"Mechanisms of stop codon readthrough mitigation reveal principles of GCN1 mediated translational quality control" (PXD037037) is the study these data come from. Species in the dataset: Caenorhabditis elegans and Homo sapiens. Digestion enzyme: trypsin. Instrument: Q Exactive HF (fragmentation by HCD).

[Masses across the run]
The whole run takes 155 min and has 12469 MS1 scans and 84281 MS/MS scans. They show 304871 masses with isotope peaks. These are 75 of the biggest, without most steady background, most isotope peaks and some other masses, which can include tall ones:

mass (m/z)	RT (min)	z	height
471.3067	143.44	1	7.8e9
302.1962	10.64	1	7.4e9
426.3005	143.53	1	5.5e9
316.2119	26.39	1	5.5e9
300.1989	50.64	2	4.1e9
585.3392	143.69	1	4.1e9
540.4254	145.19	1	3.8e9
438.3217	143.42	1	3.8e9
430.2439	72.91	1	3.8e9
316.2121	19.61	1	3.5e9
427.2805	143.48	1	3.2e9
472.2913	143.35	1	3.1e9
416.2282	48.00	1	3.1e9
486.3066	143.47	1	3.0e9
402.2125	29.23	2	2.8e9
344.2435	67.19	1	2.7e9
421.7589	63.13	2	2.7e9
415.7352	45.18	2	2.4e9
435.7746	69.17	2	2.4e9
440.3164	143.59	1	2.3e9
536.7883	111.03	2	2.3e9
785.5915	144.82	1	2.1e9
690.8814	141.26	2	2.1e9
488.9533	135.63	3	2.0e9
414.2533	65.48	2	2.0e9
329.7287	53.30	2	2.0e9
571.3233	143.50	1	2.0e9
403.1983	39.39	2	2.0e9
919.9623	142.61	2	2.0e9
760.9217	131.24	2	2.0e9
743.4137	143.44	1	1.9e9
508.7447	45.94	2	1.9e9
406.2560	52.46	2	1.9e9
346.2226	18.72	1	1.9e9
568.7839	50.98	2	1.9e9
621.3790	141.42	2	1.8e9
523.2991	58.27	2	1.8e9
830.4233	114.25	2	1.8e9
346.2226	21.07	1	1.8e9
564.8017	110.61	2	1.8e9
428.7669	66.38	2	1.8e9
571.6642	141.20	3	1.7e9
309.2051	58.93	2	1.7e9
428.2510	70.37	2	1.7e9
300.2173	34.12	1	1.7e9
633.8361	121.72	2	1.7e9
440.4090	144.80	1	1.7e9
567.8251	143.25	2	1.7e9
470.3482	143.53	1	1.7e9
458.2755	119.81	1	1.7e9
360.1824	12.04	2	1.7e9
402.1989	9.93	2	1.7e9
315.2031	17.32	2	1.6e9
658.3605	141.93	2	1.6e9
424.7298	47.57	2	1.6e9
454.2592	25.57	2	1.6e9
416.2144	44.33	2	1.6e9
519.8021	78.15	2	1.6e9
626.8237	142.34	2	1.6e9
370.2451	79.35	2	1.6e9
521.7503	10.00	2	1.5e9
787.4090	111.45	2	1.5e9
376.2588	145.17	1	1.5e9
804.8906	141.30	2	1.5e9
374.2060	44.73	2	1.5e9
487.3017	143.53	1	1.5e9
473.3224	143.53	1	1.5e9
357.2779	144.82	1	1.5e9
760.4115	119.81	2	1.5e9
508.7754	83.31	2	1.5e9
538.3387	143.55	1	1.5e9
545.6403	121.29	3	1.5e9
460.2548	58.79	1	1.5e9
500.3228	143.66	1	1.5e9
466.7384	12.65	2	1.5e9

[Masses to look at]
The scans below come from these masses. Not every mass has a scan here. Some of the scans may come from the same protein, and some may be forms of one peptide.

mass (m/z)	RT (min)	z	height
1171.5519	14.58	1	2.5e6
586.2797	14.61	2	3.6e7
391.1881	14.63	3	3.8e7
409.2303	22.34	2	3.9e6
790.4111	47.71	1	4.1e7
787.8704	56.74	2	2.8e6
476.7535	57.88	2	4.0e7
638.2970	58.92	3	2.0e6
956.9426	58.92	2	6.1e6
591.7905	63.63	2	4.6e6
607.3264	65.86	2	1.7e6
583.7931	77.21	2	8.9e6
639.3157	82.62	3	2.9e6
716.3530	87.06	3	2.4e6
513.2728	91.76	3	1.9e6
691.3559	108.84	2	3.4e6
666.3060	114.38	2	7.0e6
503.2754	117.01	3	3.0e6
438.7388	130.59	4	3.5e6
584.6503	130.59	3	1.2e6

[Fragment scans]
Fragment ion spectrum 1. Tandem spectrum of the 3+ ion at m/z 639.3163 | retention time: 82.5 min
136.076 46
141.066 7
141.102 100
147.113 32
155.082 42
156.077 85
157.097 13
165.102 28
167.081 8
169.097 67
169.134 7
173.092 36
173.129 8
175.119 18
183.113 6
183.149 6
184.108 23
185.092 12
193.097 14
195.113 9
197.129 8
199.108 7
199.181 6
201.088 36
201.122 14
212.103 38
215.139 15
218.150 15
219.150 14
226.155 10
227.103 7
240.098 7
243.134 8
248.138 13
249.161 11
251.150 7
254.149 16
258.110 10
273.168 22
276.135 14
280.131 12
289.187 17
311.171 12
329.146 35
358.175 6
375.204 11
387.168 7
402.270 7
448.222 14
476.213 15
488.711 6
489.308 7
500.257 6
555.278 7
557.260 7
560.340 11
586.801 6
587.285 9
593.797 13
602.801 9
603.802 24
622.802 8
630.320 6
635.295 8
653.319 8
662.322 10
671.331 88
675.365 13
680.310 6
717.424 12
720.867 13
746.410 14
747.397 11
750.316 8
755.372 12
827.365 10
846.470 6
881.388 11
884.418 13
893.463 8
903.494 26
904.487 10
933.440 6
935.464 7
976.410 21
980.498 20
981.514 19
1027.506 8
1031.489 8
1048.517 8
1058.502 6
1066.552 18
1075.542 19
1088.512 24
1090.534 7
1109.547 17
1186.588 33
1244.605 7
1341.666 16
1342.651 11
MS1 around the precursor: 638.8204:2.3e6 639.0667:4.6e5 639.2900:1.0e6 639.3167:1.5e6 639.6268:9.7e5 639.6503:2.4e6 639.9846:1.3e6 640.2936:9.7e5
Fragment assignments: 156.077 y1 | 173.092 a2 | 201.088 b2 | 254.149 internal VPG | 311.171 internal PGVG | 329.146 b3 | 375.204 internal QFV | 448.222 a4 | 476.213 b4 | 587.285 internal PGVGFE | 622.802 y11^2 | 662.322 y12-18^2 | 671.331 y12^2 | 720.867 y13^2 | 755.372 y6 | 884.418 y7 | 1031.489 y8 | 1088.512 y9 | 1244.605 y11 | 1341.666 y12
Best candidate: AEQFVPGVGFEADREKH (99%)
Protein: Cytochrome c oxidase subunit 6A, mitochondrial (cox-6A, Q20779)

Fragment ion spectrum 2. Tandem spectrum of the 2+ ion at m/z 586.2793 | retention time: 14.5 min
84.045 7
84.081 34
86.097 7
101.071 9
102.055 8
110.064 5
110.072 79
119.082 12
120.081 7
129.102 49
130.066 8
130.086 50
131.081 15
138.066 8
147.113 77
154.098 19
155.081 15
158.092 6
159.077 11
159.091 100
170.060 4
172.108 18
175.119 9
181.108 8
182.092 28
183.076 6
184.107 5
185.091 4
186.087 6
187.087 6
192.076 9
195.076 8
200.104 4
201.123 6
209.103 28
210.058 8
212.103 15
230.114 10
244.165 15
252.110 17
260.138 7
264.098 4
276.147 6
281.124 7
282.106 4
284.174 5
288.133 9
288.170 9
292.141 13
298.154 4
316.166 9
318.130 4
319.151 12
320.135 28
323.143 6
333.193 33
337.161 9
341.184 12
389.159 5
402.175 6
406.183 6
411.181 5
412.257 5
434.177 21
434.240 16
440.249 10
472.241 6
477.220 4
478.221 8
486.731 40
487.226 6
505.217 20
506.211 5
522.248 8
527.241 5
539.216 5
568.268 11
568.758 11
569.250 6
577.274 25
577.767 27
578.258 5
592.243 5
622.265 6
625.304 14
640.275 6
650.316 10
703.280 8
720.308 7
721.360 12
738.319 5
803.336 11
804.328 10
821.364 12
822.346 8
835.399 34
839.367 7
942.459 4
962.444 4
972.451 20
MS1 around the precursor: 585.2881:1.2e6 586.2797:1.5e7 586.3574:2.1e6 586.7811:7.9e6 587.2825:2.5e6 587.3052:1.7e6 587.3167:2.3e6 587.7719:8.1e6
Fragment assignments: 84.045 immonium E-18 | 84.081 immonium K-17 | 101.071 a1 | 102.055 immonium E | 110.072 immonium H | 129.102 y1-18 | 130.086 y1-17 | 131.081 internal AS-28 | 147.113 y1 | 158.092 internal NA-28 | 159.077 internal AS | 159.091 immonium W | 172.108 a2 | 181.108 internal AH-28 | 182.092 b2-18 | 183.076 b2-17 | 186.087 internal NA | 200.104 b2 | 209.103 internal AH | 252.110 internal HN | 260.138 internal TW-28 | 288.133 internal TW | 316.166 y2-17 | 318.130 internal SET | 319.151 b3-18 | 320.135 b3-17 | 333.193 y2 | 337.161 b3 | 411.181 b8-18^2 | 434.177 b4-17 | 434.240 y3 | 478.221 y8-17^2 | 486.731 y8^2 | 505.217 b5-17 | 522.248 b5 | 577.274 precursor-18^2 | 577.767 precursor-17^2 | 592.243 b6-17 | 650.316 y5 | 720.308 b7-18 | 721.360 y6 | 738.319 b7 | 821.364 b8-18 | 822.346 b8-17 | 835.399 y7 | 839.367 b8 | 972.451 y8
Best candidate: QAHNASETWK (99%)
Protein: Cytochrome c oxidase subunit 6A, mitochondrial (cox-6A, Q20779)

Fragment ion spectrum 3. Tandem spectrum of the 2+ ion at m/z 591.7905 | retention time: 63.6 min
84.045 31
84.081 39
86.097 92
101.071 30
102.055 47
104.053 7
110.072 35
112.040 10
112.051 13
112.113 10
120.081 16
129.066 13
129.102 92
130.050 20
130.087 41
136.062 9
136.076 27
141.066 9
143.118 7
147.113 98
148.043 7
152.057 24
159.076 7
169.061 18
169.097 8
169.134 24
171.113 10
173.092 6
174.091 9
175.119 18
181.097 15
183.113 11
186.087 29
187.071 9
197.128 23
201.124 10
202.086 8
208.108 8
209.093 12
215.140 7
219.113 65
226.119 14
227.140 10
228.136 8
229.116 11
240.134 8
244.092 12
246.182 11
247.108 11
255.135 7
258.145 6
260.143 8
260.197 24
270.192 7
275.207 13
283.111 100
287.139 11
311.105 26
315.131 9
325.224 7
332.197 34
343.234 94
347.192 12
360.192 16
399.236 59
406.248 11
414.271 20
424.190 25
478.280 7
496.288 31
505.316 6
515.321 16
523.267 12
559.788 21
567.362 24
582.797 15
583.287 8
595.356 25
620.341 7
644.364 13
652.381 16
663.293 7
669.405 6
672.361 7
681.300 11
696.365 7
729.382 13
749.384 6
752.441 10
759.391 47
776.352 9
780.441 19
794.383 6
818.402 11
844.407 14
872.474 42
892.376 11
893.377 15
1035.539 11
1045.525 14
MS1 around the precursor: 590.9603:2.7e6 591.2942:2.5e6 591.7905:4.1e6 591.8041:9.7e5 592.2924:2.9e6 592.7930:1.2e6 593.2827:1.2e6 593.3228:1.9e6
Fragment assignments: 84.045 immonium E-18 | 84.081 immonium K-17 | 86.097 immonium L/I | 102.055 immonium E | 104.053 immonium M | 129.102 y1-18 | 130.087 y1-17 | 136.076 immonium Y | 147.113 y1 | 246.182 y2 | 247.108 b2-64 | 283.111 a2 | 311.105 b2 | 325.224 y3-18 | 343.234 y3 | 360.192 b3-64 | 414.271 y4 | 424.190 b3 | 515.321 y5 | 559.788 precursor-64^2 | 644.364 y6 | 759.391 y7 | 776.352 b7-64 | 872.474 y8 | 1035.539 y9
Best candidate: M[Oxidation]YLDETAPVK (99%)
Protein: Aspartate aminotransferase, cytoplasmic (got-1.2, Q22067)
Likely also present: QPIDGPLDAEK/2 at m/z 591.81, with 226.119 b2 | 347.192 y3 | 672.361 y6 | 729.382 y7 | 844.407 y8

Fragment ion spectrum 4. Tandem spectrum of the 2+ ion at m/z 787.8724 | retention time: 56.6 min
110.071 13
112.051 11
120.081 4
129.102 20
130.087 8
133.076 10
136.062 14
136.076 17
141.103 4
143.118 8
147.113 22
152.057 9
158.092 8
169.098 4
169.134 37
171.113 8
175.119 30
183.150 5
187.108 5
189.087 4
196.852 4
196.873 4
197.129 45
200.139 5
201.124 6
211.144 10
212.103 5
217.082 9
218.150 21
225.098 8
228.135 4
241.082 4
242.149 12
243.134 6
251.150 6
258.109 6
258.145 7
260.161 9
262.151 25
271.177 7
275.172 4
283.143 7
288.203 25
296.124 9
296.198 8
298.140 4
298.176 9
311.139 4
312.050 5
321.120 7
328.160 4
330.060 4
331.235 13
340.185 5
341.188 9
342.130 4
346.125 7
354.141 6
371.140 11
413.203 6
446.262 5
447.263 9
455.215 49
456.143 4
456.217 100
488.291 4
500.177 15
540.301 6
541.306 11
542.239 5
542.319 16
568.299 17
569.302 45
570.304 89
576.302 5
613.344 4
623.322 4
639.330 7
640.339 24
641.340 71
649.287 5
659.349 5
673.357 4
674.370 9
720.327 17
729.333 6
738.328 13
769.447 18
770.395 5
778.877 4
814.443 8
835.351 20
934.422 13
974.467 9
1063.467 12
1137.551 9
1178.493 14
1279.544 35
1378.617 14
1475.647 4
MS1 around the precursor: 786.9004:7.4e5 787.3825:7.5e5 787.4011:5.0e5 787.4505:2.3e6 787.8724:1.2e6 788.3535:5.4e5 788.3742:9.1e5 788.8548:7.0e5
Fragment assignments: 158.092 y1-17 | 169.134 a2 | 175.119 y1 | 197.129 b2 | 262.151 y2 | 296.198 b3 | 298.176 internal PVT | 346.125 internal TDE | 413.203 internal PVTD | 649.287 y6 | 720.327 y7 | 729.333 y14-18^2 | 738.328 y14^2 | 835.351 y8 | 934.422 y9 | 1063.467 y10 | 1178.493 y11 | 1279.544 y12 | 1378.617 y13 | 1475.647 y14
Best candidate: VPVTDEVDASANDSR (99%)
Protein: EH domain-binding protein 1 (ehbp-1, G5ECW3)

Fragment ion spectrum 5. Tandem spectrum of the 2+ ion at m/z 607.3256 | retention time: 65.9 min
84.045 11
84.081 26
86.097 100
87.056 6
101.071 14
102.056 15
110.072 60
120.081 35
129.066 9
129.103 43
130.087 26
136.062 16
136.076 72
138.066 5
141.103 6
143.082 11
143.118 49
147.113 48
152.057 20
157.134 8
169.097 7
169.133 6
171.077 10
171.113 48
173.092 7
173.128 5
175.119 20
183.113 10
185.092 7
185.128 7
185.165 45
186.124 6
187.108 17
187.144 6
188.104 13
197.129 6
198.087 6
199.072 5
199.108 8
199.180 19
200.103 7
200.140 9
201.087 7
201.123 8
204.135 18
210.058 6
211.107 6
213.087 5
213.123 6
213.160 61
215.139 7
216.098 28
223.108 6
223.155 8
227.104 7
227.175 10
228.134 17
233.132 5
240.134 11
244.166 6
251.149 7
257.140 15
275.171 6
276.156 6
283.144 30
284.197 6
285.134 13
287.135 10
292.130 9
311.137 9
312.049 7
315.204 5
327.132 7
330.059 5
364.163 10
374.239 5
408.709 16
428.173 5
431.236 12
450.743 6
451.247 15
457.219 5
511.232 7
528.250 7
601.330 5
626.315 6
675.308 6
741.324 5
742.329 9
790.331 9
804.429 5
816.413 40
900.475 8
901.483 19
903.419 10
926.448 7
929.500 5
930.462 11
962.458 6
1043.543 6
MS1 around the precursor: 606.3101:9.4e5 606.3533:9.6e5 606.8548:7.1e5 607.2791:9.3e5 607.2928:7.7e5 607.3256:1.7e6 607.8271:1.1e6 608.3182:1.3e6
Fragment assignments: 84.045 immonium E-18 | 84.081 immonium K-17 | 86.097 immonium L/I | 87.056 immonium N | 102.056 immonium E | 129.103 y1-18 | 130.087 y1-17 | 143.118 a2 | 147.113 y1 | 171.113 b2 | 276.156 y2 | 284.197 b3 | 327.132 internal PND | 408.709 y7^2 | 457.219 y8-17^2 | 816.413 y7 | 930.462 y8 | 1043.543 y9
Best candidate: AVLNPNDTLEK (99%)
Protein: Ubiquitin carboxyl-terminal hydrolase 47 (CELE_T05H10.1, Q22240)

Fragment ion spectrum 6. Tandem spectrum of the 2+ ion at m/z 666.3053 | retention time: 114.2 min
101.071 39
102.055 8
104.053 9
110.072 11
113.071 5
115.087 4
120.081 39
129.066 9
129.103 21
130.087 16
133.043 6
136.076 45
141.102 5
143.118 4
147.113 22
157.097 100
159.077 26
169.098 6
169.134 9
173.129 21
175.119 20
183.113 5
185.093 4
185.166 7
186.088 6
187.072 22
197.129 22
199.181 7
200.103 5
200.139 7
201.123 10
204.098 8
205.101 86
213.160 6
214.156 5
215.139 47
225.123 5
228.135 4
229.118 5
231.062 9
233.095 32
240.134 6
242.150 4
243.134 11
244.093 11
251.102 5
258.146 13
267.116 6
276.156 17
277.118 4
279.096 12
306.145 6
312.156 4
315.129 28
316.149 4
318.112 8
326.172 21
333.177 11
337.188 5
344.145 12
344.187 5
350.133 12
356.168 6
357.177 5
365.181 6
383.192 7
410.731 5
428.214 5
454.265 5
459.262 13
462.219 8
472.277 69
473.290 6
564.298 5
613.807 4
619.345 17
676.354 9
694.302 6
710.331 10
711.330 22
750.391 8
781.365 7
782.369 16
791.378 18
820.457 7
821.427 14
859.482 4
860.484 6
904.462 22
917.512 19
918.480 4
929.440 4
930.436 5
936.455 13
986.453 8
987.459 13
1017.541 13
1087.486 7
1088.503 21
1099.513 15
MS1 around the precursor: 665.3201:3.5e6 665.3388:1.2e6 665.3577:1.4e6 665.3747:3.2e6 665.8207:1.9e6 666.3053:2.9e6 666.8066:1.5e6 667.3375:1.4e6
Fragment assignments: 102.055 immonium E | 104.053 immonium M | 120.081 immonium F | 129.103 y1-18 | 130.087 y1-17 | 136.076 immonium Y | 147.113 y1 | 205.101 a2 | 233.095 b2 | 258.146 y2-18 | 276.156 y2 | 318.112 internal DAM | 326.172 internal PVE | 350.133 internal YDA | 454.265 y4-18 | 472.277 y4 | 619.345 y5 | 750.391 y6 | 821.427 y7 | 936.455 y8 | 1099.513 y9
Best candidate: TMYDAMFPVEK (99%)
Protein: cAMP-dependent protein kinase regulatory subunit (kin-2, P30625)

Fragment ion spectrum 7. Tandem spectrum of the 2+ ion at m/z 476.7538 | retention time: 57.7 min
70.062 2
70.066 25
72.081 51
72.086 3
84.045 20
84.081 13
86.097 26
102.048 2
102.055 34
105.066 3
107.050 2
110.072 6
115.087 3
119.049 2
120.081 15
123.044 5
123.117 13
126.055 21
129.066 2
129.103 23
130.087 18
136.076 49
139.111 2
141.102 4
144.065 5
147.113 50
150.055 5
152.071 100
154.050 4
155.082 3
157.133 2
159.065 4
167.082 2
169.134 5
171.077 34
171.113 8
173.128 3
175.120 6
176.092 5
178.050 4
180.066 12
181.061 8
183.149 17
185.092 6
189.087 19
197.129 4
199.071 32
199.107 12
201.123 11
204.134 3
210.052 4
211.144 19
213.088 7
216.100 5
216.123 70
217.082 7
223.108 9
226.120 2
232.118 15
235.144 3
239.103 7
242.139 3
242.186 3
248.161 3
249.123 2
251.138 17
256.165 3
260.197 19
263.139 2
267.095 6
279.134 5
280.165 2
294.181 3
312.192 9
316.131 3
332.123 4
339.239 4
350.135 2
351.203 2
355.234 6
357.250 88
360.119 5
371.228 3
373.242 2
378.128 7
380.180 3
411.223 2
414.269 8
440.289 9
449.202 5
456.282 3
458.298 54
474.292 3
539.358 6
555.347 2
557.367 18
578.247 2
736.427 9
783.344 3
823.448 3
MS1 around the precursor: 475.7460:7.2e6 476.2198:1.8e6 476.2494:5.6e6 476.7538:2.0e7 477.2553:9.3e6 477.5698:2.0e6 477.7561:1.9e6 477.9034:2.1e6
Fragment assignments: nothing assigned
Best candidate: none found

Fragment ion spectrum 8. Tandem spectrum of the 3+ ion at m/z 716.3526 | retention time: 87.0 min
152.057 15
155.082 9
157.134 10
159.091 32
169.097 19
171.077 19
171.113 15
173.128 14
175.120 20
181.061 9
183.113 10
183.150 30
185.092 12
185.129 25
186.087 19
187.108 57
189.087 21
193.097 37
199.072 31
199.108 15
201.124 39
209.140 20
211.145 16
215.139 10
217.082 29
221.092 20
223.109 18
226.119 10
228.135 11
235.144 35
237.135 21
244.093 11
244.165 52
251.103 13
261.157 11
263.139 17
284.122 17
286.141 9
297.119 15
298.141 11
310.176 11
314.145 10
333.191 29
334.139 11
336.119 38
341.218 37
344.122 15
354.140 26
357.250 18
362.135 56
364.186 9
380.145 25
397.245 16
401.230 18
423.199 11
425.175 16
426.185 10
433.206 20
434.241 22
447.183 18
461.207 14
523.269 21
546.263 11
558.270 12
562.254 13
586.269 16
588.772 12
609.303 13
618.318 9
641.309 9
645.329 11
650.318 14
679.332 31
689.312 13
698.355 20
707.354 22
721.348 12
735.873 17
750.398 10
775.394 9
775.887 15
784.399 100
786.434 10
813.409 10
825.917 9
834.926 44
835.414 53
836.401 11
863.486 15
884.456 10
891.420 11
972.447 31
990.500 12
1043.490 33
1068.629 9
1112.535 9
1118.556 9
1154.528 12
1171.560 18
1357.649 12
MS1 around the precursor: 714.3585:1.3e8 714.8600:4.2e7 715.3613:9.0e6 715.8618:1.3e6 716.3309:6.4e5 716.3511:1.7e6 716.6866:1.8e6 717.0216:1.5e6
Compared with scan 2, this peptide measures about 975.49 Da heavier. Shared peaks include scan 2's y2, y3, y5, y6 and y8.
Fragment assignments: 159.091 immonium W | 189.087 a2 | 199.072 b2-18 | 217.082 b2 | 333.191 y2 | 362.135 b3-18 | 364.186 internal YVT | 380.145 b3 | 397.245 internal PLK[Carboxymethyl] | 434.241 y3 | 461.207 b4-18 | 546.263 y4-17 | 562.254 b5-18 | 586.269 y10^2 | 650.318 y5 | 679.332 y11^2 | 721.348 y6 | 735.873 y12^2 | 775.394 y13-18^2 | 775.887 y13-17^2 | 784.399 y13^2 | 825.917 y14-18^2 | 834.926 y14^2 | 884.456 y15^2 | 972.447 y8 | 1043.490 y9 | 1154.528 y10-17 | 1171.560 y10 | 1357.649 y11
Best candidate: ESYVTPLK[Carboxymethyl]QAHNASETWK (75%)
Protein: Cytochrome c oxidase subunit 6A, mitochondrial (cox-6A, Q20779), if the peptide is right

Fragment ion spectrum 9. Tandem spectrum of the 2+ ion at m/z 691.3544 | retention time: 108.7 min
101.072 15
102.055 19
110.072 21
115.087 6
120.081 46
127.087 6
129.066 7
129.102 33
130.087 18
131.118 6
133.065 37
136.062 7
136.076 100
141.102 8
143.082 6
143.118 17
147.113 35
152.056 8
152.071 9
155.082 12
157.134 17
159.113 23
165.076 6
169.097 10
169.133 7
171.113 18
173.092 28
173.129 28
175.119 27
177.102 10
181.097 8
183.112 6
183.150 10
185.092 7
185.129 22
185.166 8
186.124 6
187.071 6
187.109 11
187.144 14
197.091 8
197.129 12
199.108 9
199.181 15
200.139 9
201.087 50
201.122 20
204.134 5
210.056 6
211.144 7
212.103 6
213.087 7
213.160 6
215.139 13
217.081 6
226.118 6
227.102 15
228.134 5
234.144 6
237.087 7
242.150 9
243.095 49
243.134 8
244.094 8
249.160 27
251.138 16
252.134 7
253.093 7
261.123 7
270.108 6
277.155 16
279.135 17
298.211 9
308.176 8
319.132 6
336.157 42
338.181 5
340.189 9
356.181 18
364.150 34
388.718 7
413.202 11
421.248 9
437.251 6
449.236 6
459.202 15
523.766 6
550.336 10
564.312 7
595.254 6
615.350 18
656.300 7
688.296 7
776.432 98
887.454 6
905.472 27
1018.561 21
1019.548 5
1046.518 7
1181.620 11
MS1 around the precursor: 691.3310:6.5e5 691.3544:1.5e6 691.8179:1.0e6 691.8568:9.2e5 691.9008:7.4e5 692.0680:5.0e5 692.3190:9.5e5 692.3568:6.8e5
Fragment assignments: 102.055 immonium E | 136.076 immonium Y | 173.092 a2 | 175.119 y1 | 201.087 b2 | 336.157 a3 | 338.181 y2 | 340.189 y5^2 | 364.150 b3 | 388.718 y6^2 | 437.251 y3 | 550.336 y4 | 776.432 y6 | 887.454 y7-18 | 905.472 y7 | 1018.561 y8 | 1181.620 y9
Best candidate: AEYLEPEIVYR (99%)
Protein: dolichyl-phosphate beta-glucosyltransferase (algn-5, Q8WSL9)

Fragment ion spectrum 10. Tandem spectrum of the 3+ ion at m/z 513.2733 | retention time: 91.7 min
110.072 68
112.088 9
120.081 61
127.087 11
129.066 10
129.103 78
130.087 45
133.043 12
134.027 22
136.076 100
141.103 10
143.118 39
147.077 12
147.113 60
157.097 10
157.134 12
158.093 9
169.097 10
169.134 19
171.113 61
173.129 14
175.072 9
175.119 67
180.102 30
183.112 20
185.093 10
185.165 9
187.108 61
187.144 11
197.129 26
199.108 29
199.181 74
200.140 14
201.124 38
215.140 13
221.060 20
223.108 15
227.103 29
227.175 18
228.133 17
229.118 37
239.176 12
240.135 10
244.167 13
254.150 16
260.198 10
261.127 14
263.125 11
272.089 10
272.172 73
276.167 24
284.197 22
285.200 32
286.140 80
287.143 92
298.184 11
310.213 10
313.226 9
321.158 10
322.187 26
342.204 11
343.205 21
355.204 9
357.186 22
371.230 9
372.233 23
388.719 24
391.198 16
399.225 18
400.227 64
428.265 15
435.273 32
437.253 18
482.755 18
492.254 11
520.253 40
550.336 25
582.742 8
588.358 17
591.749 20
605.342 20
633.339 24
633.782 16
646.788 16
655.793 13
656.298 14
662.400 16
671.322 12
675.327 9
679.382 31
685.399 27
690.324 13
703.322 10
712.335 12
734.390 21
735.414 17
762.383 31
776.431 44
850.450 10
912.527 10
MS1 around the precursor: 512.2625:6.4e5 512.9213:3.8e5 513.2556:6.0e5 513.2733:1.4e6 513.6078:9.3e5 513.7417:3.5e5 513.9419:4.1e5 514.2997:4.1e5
Compared with scan 9, this peptide measures about 156.10 Da heavier. Shared peaks include scan 9's y1, y3, y4, y6 and y6^2. Shifted by that mass: scan 9's b2 to 357.186 (b3 here), b3 to 520.253 (b4 here).
Fragment assignments: 112.088 immonium R-17 | 136.076 immonium Y | 158.093 y1-17 | 175.119 y1 | 321.158 y2-17 | 357.186 b3 | 388.719 y6^2 | 437.253 y3 | 492.254 a4 | 520.253 b4 | 550.336 y4 | 605.342 a5 | 633.339 b5 | 679.382 y5 | 734.390 a6 | 762.383 b6 | 776.431 y6
Best candidate: RAEYLEPEIVYR (99%)
Protein: dolichyl-phosphate beta-glucosyltransferase (algn-5, Q8WSL9)

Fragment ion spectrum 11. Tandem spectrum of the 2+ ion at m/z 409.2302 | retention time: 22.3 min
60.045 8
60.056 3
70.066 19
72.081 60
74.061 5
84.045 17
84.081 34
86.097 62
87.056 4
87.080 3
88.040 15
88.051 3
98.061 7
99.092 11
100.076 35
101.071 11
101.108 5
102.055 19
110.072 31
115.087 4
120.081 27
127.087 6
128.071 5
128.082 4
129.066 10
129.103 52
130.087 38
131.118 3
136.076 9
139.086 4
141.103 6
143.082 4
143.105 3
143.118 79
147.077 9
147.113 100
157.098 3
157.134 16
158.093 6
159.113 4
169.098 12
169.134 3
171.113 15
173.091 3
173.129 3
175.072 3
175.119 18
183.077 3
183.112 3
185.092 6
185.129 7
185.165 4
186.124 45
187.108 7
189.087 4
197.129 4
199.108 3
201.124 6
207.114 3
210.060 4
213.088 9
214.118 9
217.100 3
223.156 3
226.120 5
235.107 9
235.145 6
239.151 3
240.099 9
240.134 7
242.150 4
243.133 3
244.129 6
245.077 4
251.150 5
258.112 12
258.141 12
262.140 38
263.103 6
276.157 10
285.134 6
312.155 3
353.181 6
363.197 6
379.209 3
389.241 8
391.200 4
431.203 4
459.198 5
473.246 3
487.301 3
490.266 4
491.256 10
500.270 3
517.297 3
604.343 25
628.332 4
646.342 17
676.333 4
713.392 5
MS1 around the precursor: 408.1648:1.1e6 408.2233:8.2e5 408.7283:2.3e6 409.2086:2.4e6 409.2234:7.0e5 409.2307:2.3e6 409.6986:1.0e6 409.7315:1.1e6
Fragment assignments: nothing assigned
Best candidate: no peptide assigned

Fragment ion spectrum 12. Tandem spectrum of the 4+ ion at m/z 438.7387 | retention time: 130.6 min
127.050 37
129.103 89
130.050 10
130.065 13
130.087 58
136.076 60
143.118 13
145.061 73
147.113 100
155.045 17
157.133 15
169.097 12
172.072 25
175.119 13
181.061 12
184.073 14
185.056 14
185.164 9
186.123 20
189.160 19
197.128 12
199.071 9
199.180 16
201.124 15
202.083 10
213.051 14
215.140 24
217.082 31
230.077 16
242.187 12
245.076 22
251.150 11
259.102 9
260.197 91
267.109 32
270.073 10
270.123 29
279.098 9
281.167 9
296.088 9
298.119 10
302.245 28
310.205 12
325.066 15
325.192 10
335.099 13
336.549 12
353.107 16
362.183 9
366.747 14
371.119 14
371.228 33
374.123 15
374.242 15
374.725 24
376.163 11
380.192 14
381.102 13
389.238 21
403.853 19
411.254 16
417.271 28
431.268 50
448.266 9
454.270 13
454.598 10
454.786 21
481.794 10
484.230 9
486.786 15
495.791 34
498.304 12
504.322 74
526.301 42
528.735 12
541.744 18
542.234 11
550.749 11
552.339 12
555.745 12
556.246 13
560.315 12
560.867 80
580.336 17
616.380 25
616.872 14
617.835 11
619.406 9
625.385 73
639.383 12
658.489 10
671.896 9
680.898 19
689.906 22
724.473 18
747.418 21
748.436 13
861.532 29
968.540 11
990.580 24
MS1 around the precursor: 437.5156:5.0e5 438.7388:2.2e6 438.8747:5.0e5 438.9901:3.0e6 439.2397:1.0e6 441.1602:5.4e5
Fragment assignments: 127.050 b2-18 | 129.103 y1-18 | 130.087 y1-17 | 145.061 b2 | 147.113 y1 | 242.187 y2-18 | 259.102 b3 | 260.197 y2 | 336.549 y8^3 | 362.183 internal LHE-18 | 371.228 y3-18 | 374.242 y9^3 | 380.192 internal LHE | 389.238 y3 | 454.786 y7^2 | 498.304 internal EIVR | 504.322 y8^2 | 526.301 y4 | 560.867 y9^2 | 616.380 y10-18^2 | 616.872 y10-17^2 | 625.385 y10^2 | 639.383 y5 | 680.898 y11-18^2 | 689.906 y11^2 | 747.418 y12^2
Best candidate: SGNDEEIVRILHELK (99%)
Protein: ABC transporter domain-containing protein (pmp-5, H2L034)

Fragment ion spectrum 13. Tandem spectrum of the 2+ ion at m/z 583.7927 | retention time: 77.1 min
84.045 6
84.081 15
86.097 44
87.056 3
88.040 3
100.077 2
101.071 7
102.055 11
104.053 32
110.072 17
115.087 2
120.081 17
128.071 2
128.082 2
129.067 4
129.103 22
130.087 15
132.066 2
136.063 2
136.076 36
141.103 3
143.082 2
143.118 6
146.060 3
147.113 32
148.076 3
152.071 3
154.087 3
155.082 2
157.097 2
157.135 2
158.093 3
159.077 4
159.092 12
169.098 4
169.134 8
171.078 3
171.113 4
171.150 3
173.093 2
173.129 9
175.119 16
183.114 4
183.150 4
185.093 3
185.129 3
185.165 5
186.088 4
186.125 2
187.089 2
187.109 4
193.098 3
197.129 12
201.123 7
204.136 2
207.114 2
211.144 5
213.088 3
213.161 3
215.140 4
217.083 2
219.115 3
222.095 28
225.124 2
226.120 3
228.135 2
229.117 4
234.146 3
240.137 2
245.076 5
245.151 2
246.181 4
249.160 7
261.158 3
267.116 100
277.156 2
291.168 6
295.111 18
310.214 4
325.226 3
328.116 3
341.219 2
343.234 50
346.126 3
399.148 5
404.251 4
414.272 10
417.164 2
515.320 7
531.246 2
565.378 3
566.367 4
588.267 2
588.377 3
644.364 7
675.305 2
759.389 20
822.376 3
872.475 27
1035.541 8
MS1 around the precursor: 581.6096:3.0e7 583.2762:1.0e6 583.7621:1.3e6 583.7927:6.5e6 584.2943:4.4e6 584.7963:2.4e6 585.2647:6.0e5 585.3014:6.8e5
Against scan 3, this peptide measures about 16.00 Da lighter. The peaks in common include scan 3's y2, y3, y4, y5, y6, y7, y8 and y9. Shifted by that mass: that scan's b2 to 295.111.
Fragment assignments: 84.045 immonium E-18 | 84.081 immonium K-17 | 86.097 immonium L/I | 88.040 immonium D | 102.055 immonium E | 104.053 immonium M | 129.103 y1-18 | 130.087 y1-17 | 136.076 immonium Y | 141.103 internal AP-28 | 147.113 y1 | 155.082 internal TA-18 | 169.098 internal AP | 169.134 internal PV-28 | 173.093 internal TA | 197.129 internal PV | 201.123 internal LD-28 | 217.083 internal DE-28 | 229.117 internal LD | 245.076 internal DE | 246.181 y2 | 249.160 y5-18^2 | 267.116 a2 | 277.156 internal YL | 295.111 b2 | 325.226 y3-18 | 328.116 internal DET-18 | 343.234 y3 | 346.126 internal DET | 414.272 y4 | 417.164 internal DETA | 515.320 y5 | 644.364 y6 | 759.389 y7 | 872.475 y8 | 1035.541 y9
Best candidate: MYLDETAPVK (99%)
Protein: Aspartate aminotransferase, cytoplasmic (got-1.2, Q22067)

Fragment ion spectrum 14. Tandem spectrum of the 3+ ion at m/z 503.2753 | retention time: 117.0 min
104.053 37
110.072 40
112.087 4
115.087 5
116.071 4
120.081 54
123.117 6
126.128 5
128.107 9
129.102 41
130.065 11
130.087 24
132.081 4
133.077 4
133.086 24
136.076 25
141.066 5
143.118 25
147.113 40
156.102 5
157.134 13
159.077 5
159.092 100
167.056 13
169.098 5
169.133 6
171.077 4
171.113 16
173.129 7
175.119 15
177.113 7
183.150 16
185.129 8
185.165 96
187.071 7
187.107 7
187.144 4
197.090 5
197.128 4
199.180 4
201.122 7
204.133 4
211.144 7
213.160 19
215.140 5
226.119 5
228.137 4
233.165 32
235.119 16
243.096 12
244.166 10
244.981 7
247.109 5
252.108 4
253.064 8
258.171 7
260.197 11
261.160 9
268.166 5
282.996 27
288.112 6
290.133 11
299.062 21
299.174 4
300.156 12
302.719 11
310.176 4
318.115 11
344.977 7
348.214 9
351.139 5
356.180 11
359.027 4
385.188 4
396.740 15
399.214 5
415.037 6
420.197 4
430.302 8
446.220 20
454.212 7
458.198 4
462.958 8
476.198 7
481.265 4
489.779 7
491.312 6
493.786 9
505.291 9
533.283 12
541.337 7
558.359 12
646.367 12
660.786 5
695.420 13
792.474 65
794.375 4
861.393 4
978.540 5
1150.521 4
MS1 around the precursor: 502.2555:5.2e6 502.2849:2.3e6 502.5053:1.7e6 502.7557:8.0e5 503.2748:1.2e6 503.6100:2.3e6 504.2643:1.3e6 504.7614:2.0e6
Fragment assignments: 104.053 immonium M | 110.072 immonium H | 129.102 y1-18 | 130.087 y1-17 | 147.113 y1 | 159.092 immonium W | 185.165 a2 | 187.144 y3^2 | 213.160 b2 | 260.197 y2 | 299.174 internal QGI | 300.156 internal IAD | 348.214 y6^2 | 396.740 y7^2 | 420.197 internal PHQG | 430.302 y4 | 481.265 y8-17^2 | 489.779 y8^2 | 533.283 internal PHQGI | 541.337 y5-17 | 558.359 y5 | 646.367 internal PHQGIL | 695.420 y6 | 792.474 y7
Best candidate: VIADMWPHQGILK (99%)
Protein: ABC transporter domain-containing protein (pmp-5, H2L034)

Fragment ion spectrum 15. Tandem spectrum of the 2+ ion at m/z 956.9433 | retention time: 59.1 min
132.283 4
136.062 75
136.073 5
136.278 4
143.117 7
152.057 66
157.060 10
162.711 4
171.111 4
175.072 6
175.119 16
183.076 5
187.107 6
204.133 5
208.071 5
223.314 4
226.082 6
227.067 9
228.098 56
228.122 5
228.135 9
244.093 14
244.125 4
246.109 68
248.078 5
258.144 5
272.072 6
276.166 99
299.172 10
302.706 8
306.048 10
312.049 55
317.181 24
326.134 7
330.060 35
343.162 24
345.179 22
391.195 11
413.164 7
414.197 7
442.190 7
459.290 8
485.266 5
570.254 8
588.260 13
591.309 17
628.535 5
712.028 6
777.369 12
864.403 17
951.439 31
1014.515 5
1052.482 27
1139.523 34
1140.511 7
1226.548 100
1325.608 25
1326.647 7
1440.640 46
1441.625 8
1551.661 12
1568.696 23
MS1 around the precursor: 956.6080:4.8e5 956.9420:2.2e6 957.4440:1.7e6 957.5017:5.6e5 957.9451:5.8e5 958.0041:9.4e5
Fragment assignments: 143.117 internal AV-28 | 157.060 b2-18 | 171.111 internal AV | 175.072 b2 | 175.119 y1 | 187.107 internal VS | 228.098 b3-18 | 228.135 internal VQ | 244.093 internal QD | 246.109 b3 | 258.144 internal SAV | 276.166 y2 | 299.172 internal AVQ | 317.181 a4 | 343.162 internal VQD | 345.179 b4 | 391.195 y3 | 414.197 internal AVQD | 570.254 y11^2 | 588.260 b6 | 591.309 y5 | 777.369 y7 | 864.403 y8 | 951.439 y9 | 1052.482 y10 | 1139.523 y11 | 1226.548 y12 | 1325.608 y13 | 1440.640 y14 | 1551.661 y15-17 | 1568.696 y15
Best candidate: SSAVQDVSSTSSGESIDTR (99%)
Protein: Large ribosomal subunit protein uL4m (mrpl-4, O17005)

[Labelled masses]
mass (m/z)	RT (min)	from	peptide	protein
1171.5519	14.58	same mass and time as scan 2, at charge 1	QAHNASETWK	cox-6A
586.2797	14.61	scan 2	QAHNASETWK	cox-6A
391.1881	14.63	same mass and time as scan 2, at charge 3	QAHNASETWK	cox-6A
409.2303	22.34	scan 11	no label	-
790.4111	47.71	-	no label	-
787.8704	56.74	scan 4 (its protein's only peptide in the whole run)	VPVTDEVDASANDSR	ehbp-1 (rests on one peptide)
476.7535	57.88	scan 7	no label	-
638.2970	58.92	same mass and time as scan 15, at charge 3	SSAVQDVSSTSSGESIDTR	mrpl-4
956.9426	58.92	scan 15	SSAVQDVSSTSSGESIDTR	mrpl-4
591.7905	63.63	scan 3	M[Oxidation]YLDETAPVK	got-1.2
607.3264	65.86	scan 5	AVLNPNDTLEK	Ubiquitin carboxyl-terminal hydrolase 47 (Q22240)
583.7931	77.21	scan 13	MYLDETAPVK	got-1.2
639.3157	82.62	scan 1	AEQFVPGVGFEADREKH	cox-6A
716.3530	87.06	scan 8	ESYVTPLK[Carboxymethyl]QAHNASETWK (uncertain)	cox-6A, if the peptide is right
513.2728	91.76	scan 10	RAEYLEPEIVYR	algn-5
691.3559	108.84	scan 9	AEYLEPEIVYR	algn-5
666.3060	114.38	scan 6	TMYDAMFPVEK	kin-2
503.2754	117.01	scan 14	VIADMWPHQGILK	pmp-5
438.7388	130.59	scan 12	SGNDEEIVRILHELK	pmp-5
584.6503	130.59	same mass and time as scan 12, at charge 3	SGNDEEIVRILHELK	pmp-5

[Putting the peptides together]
- Scans 1 and 2: 2 peptides of Cytochrome c oxidase subunit 6A, mitochondrial (cox-6A, Q20779). These scans cover residues 43-52 and 112-128 of its 128 residues. Scan 8 may belong here too.
- Scans 9 and 10: 2 peptides of dolichyl-phosphate beta-glucosyltransferase (algn-5, Q8WSL9). These scans cover residues 44-55 of its 339 residues.
- Scans 12 and 14: 2 peptides of ABC transporter domain-containing protein (pmp-5, H2L034). These scans cover residues 426-438 and 477-491 of its 598 residues.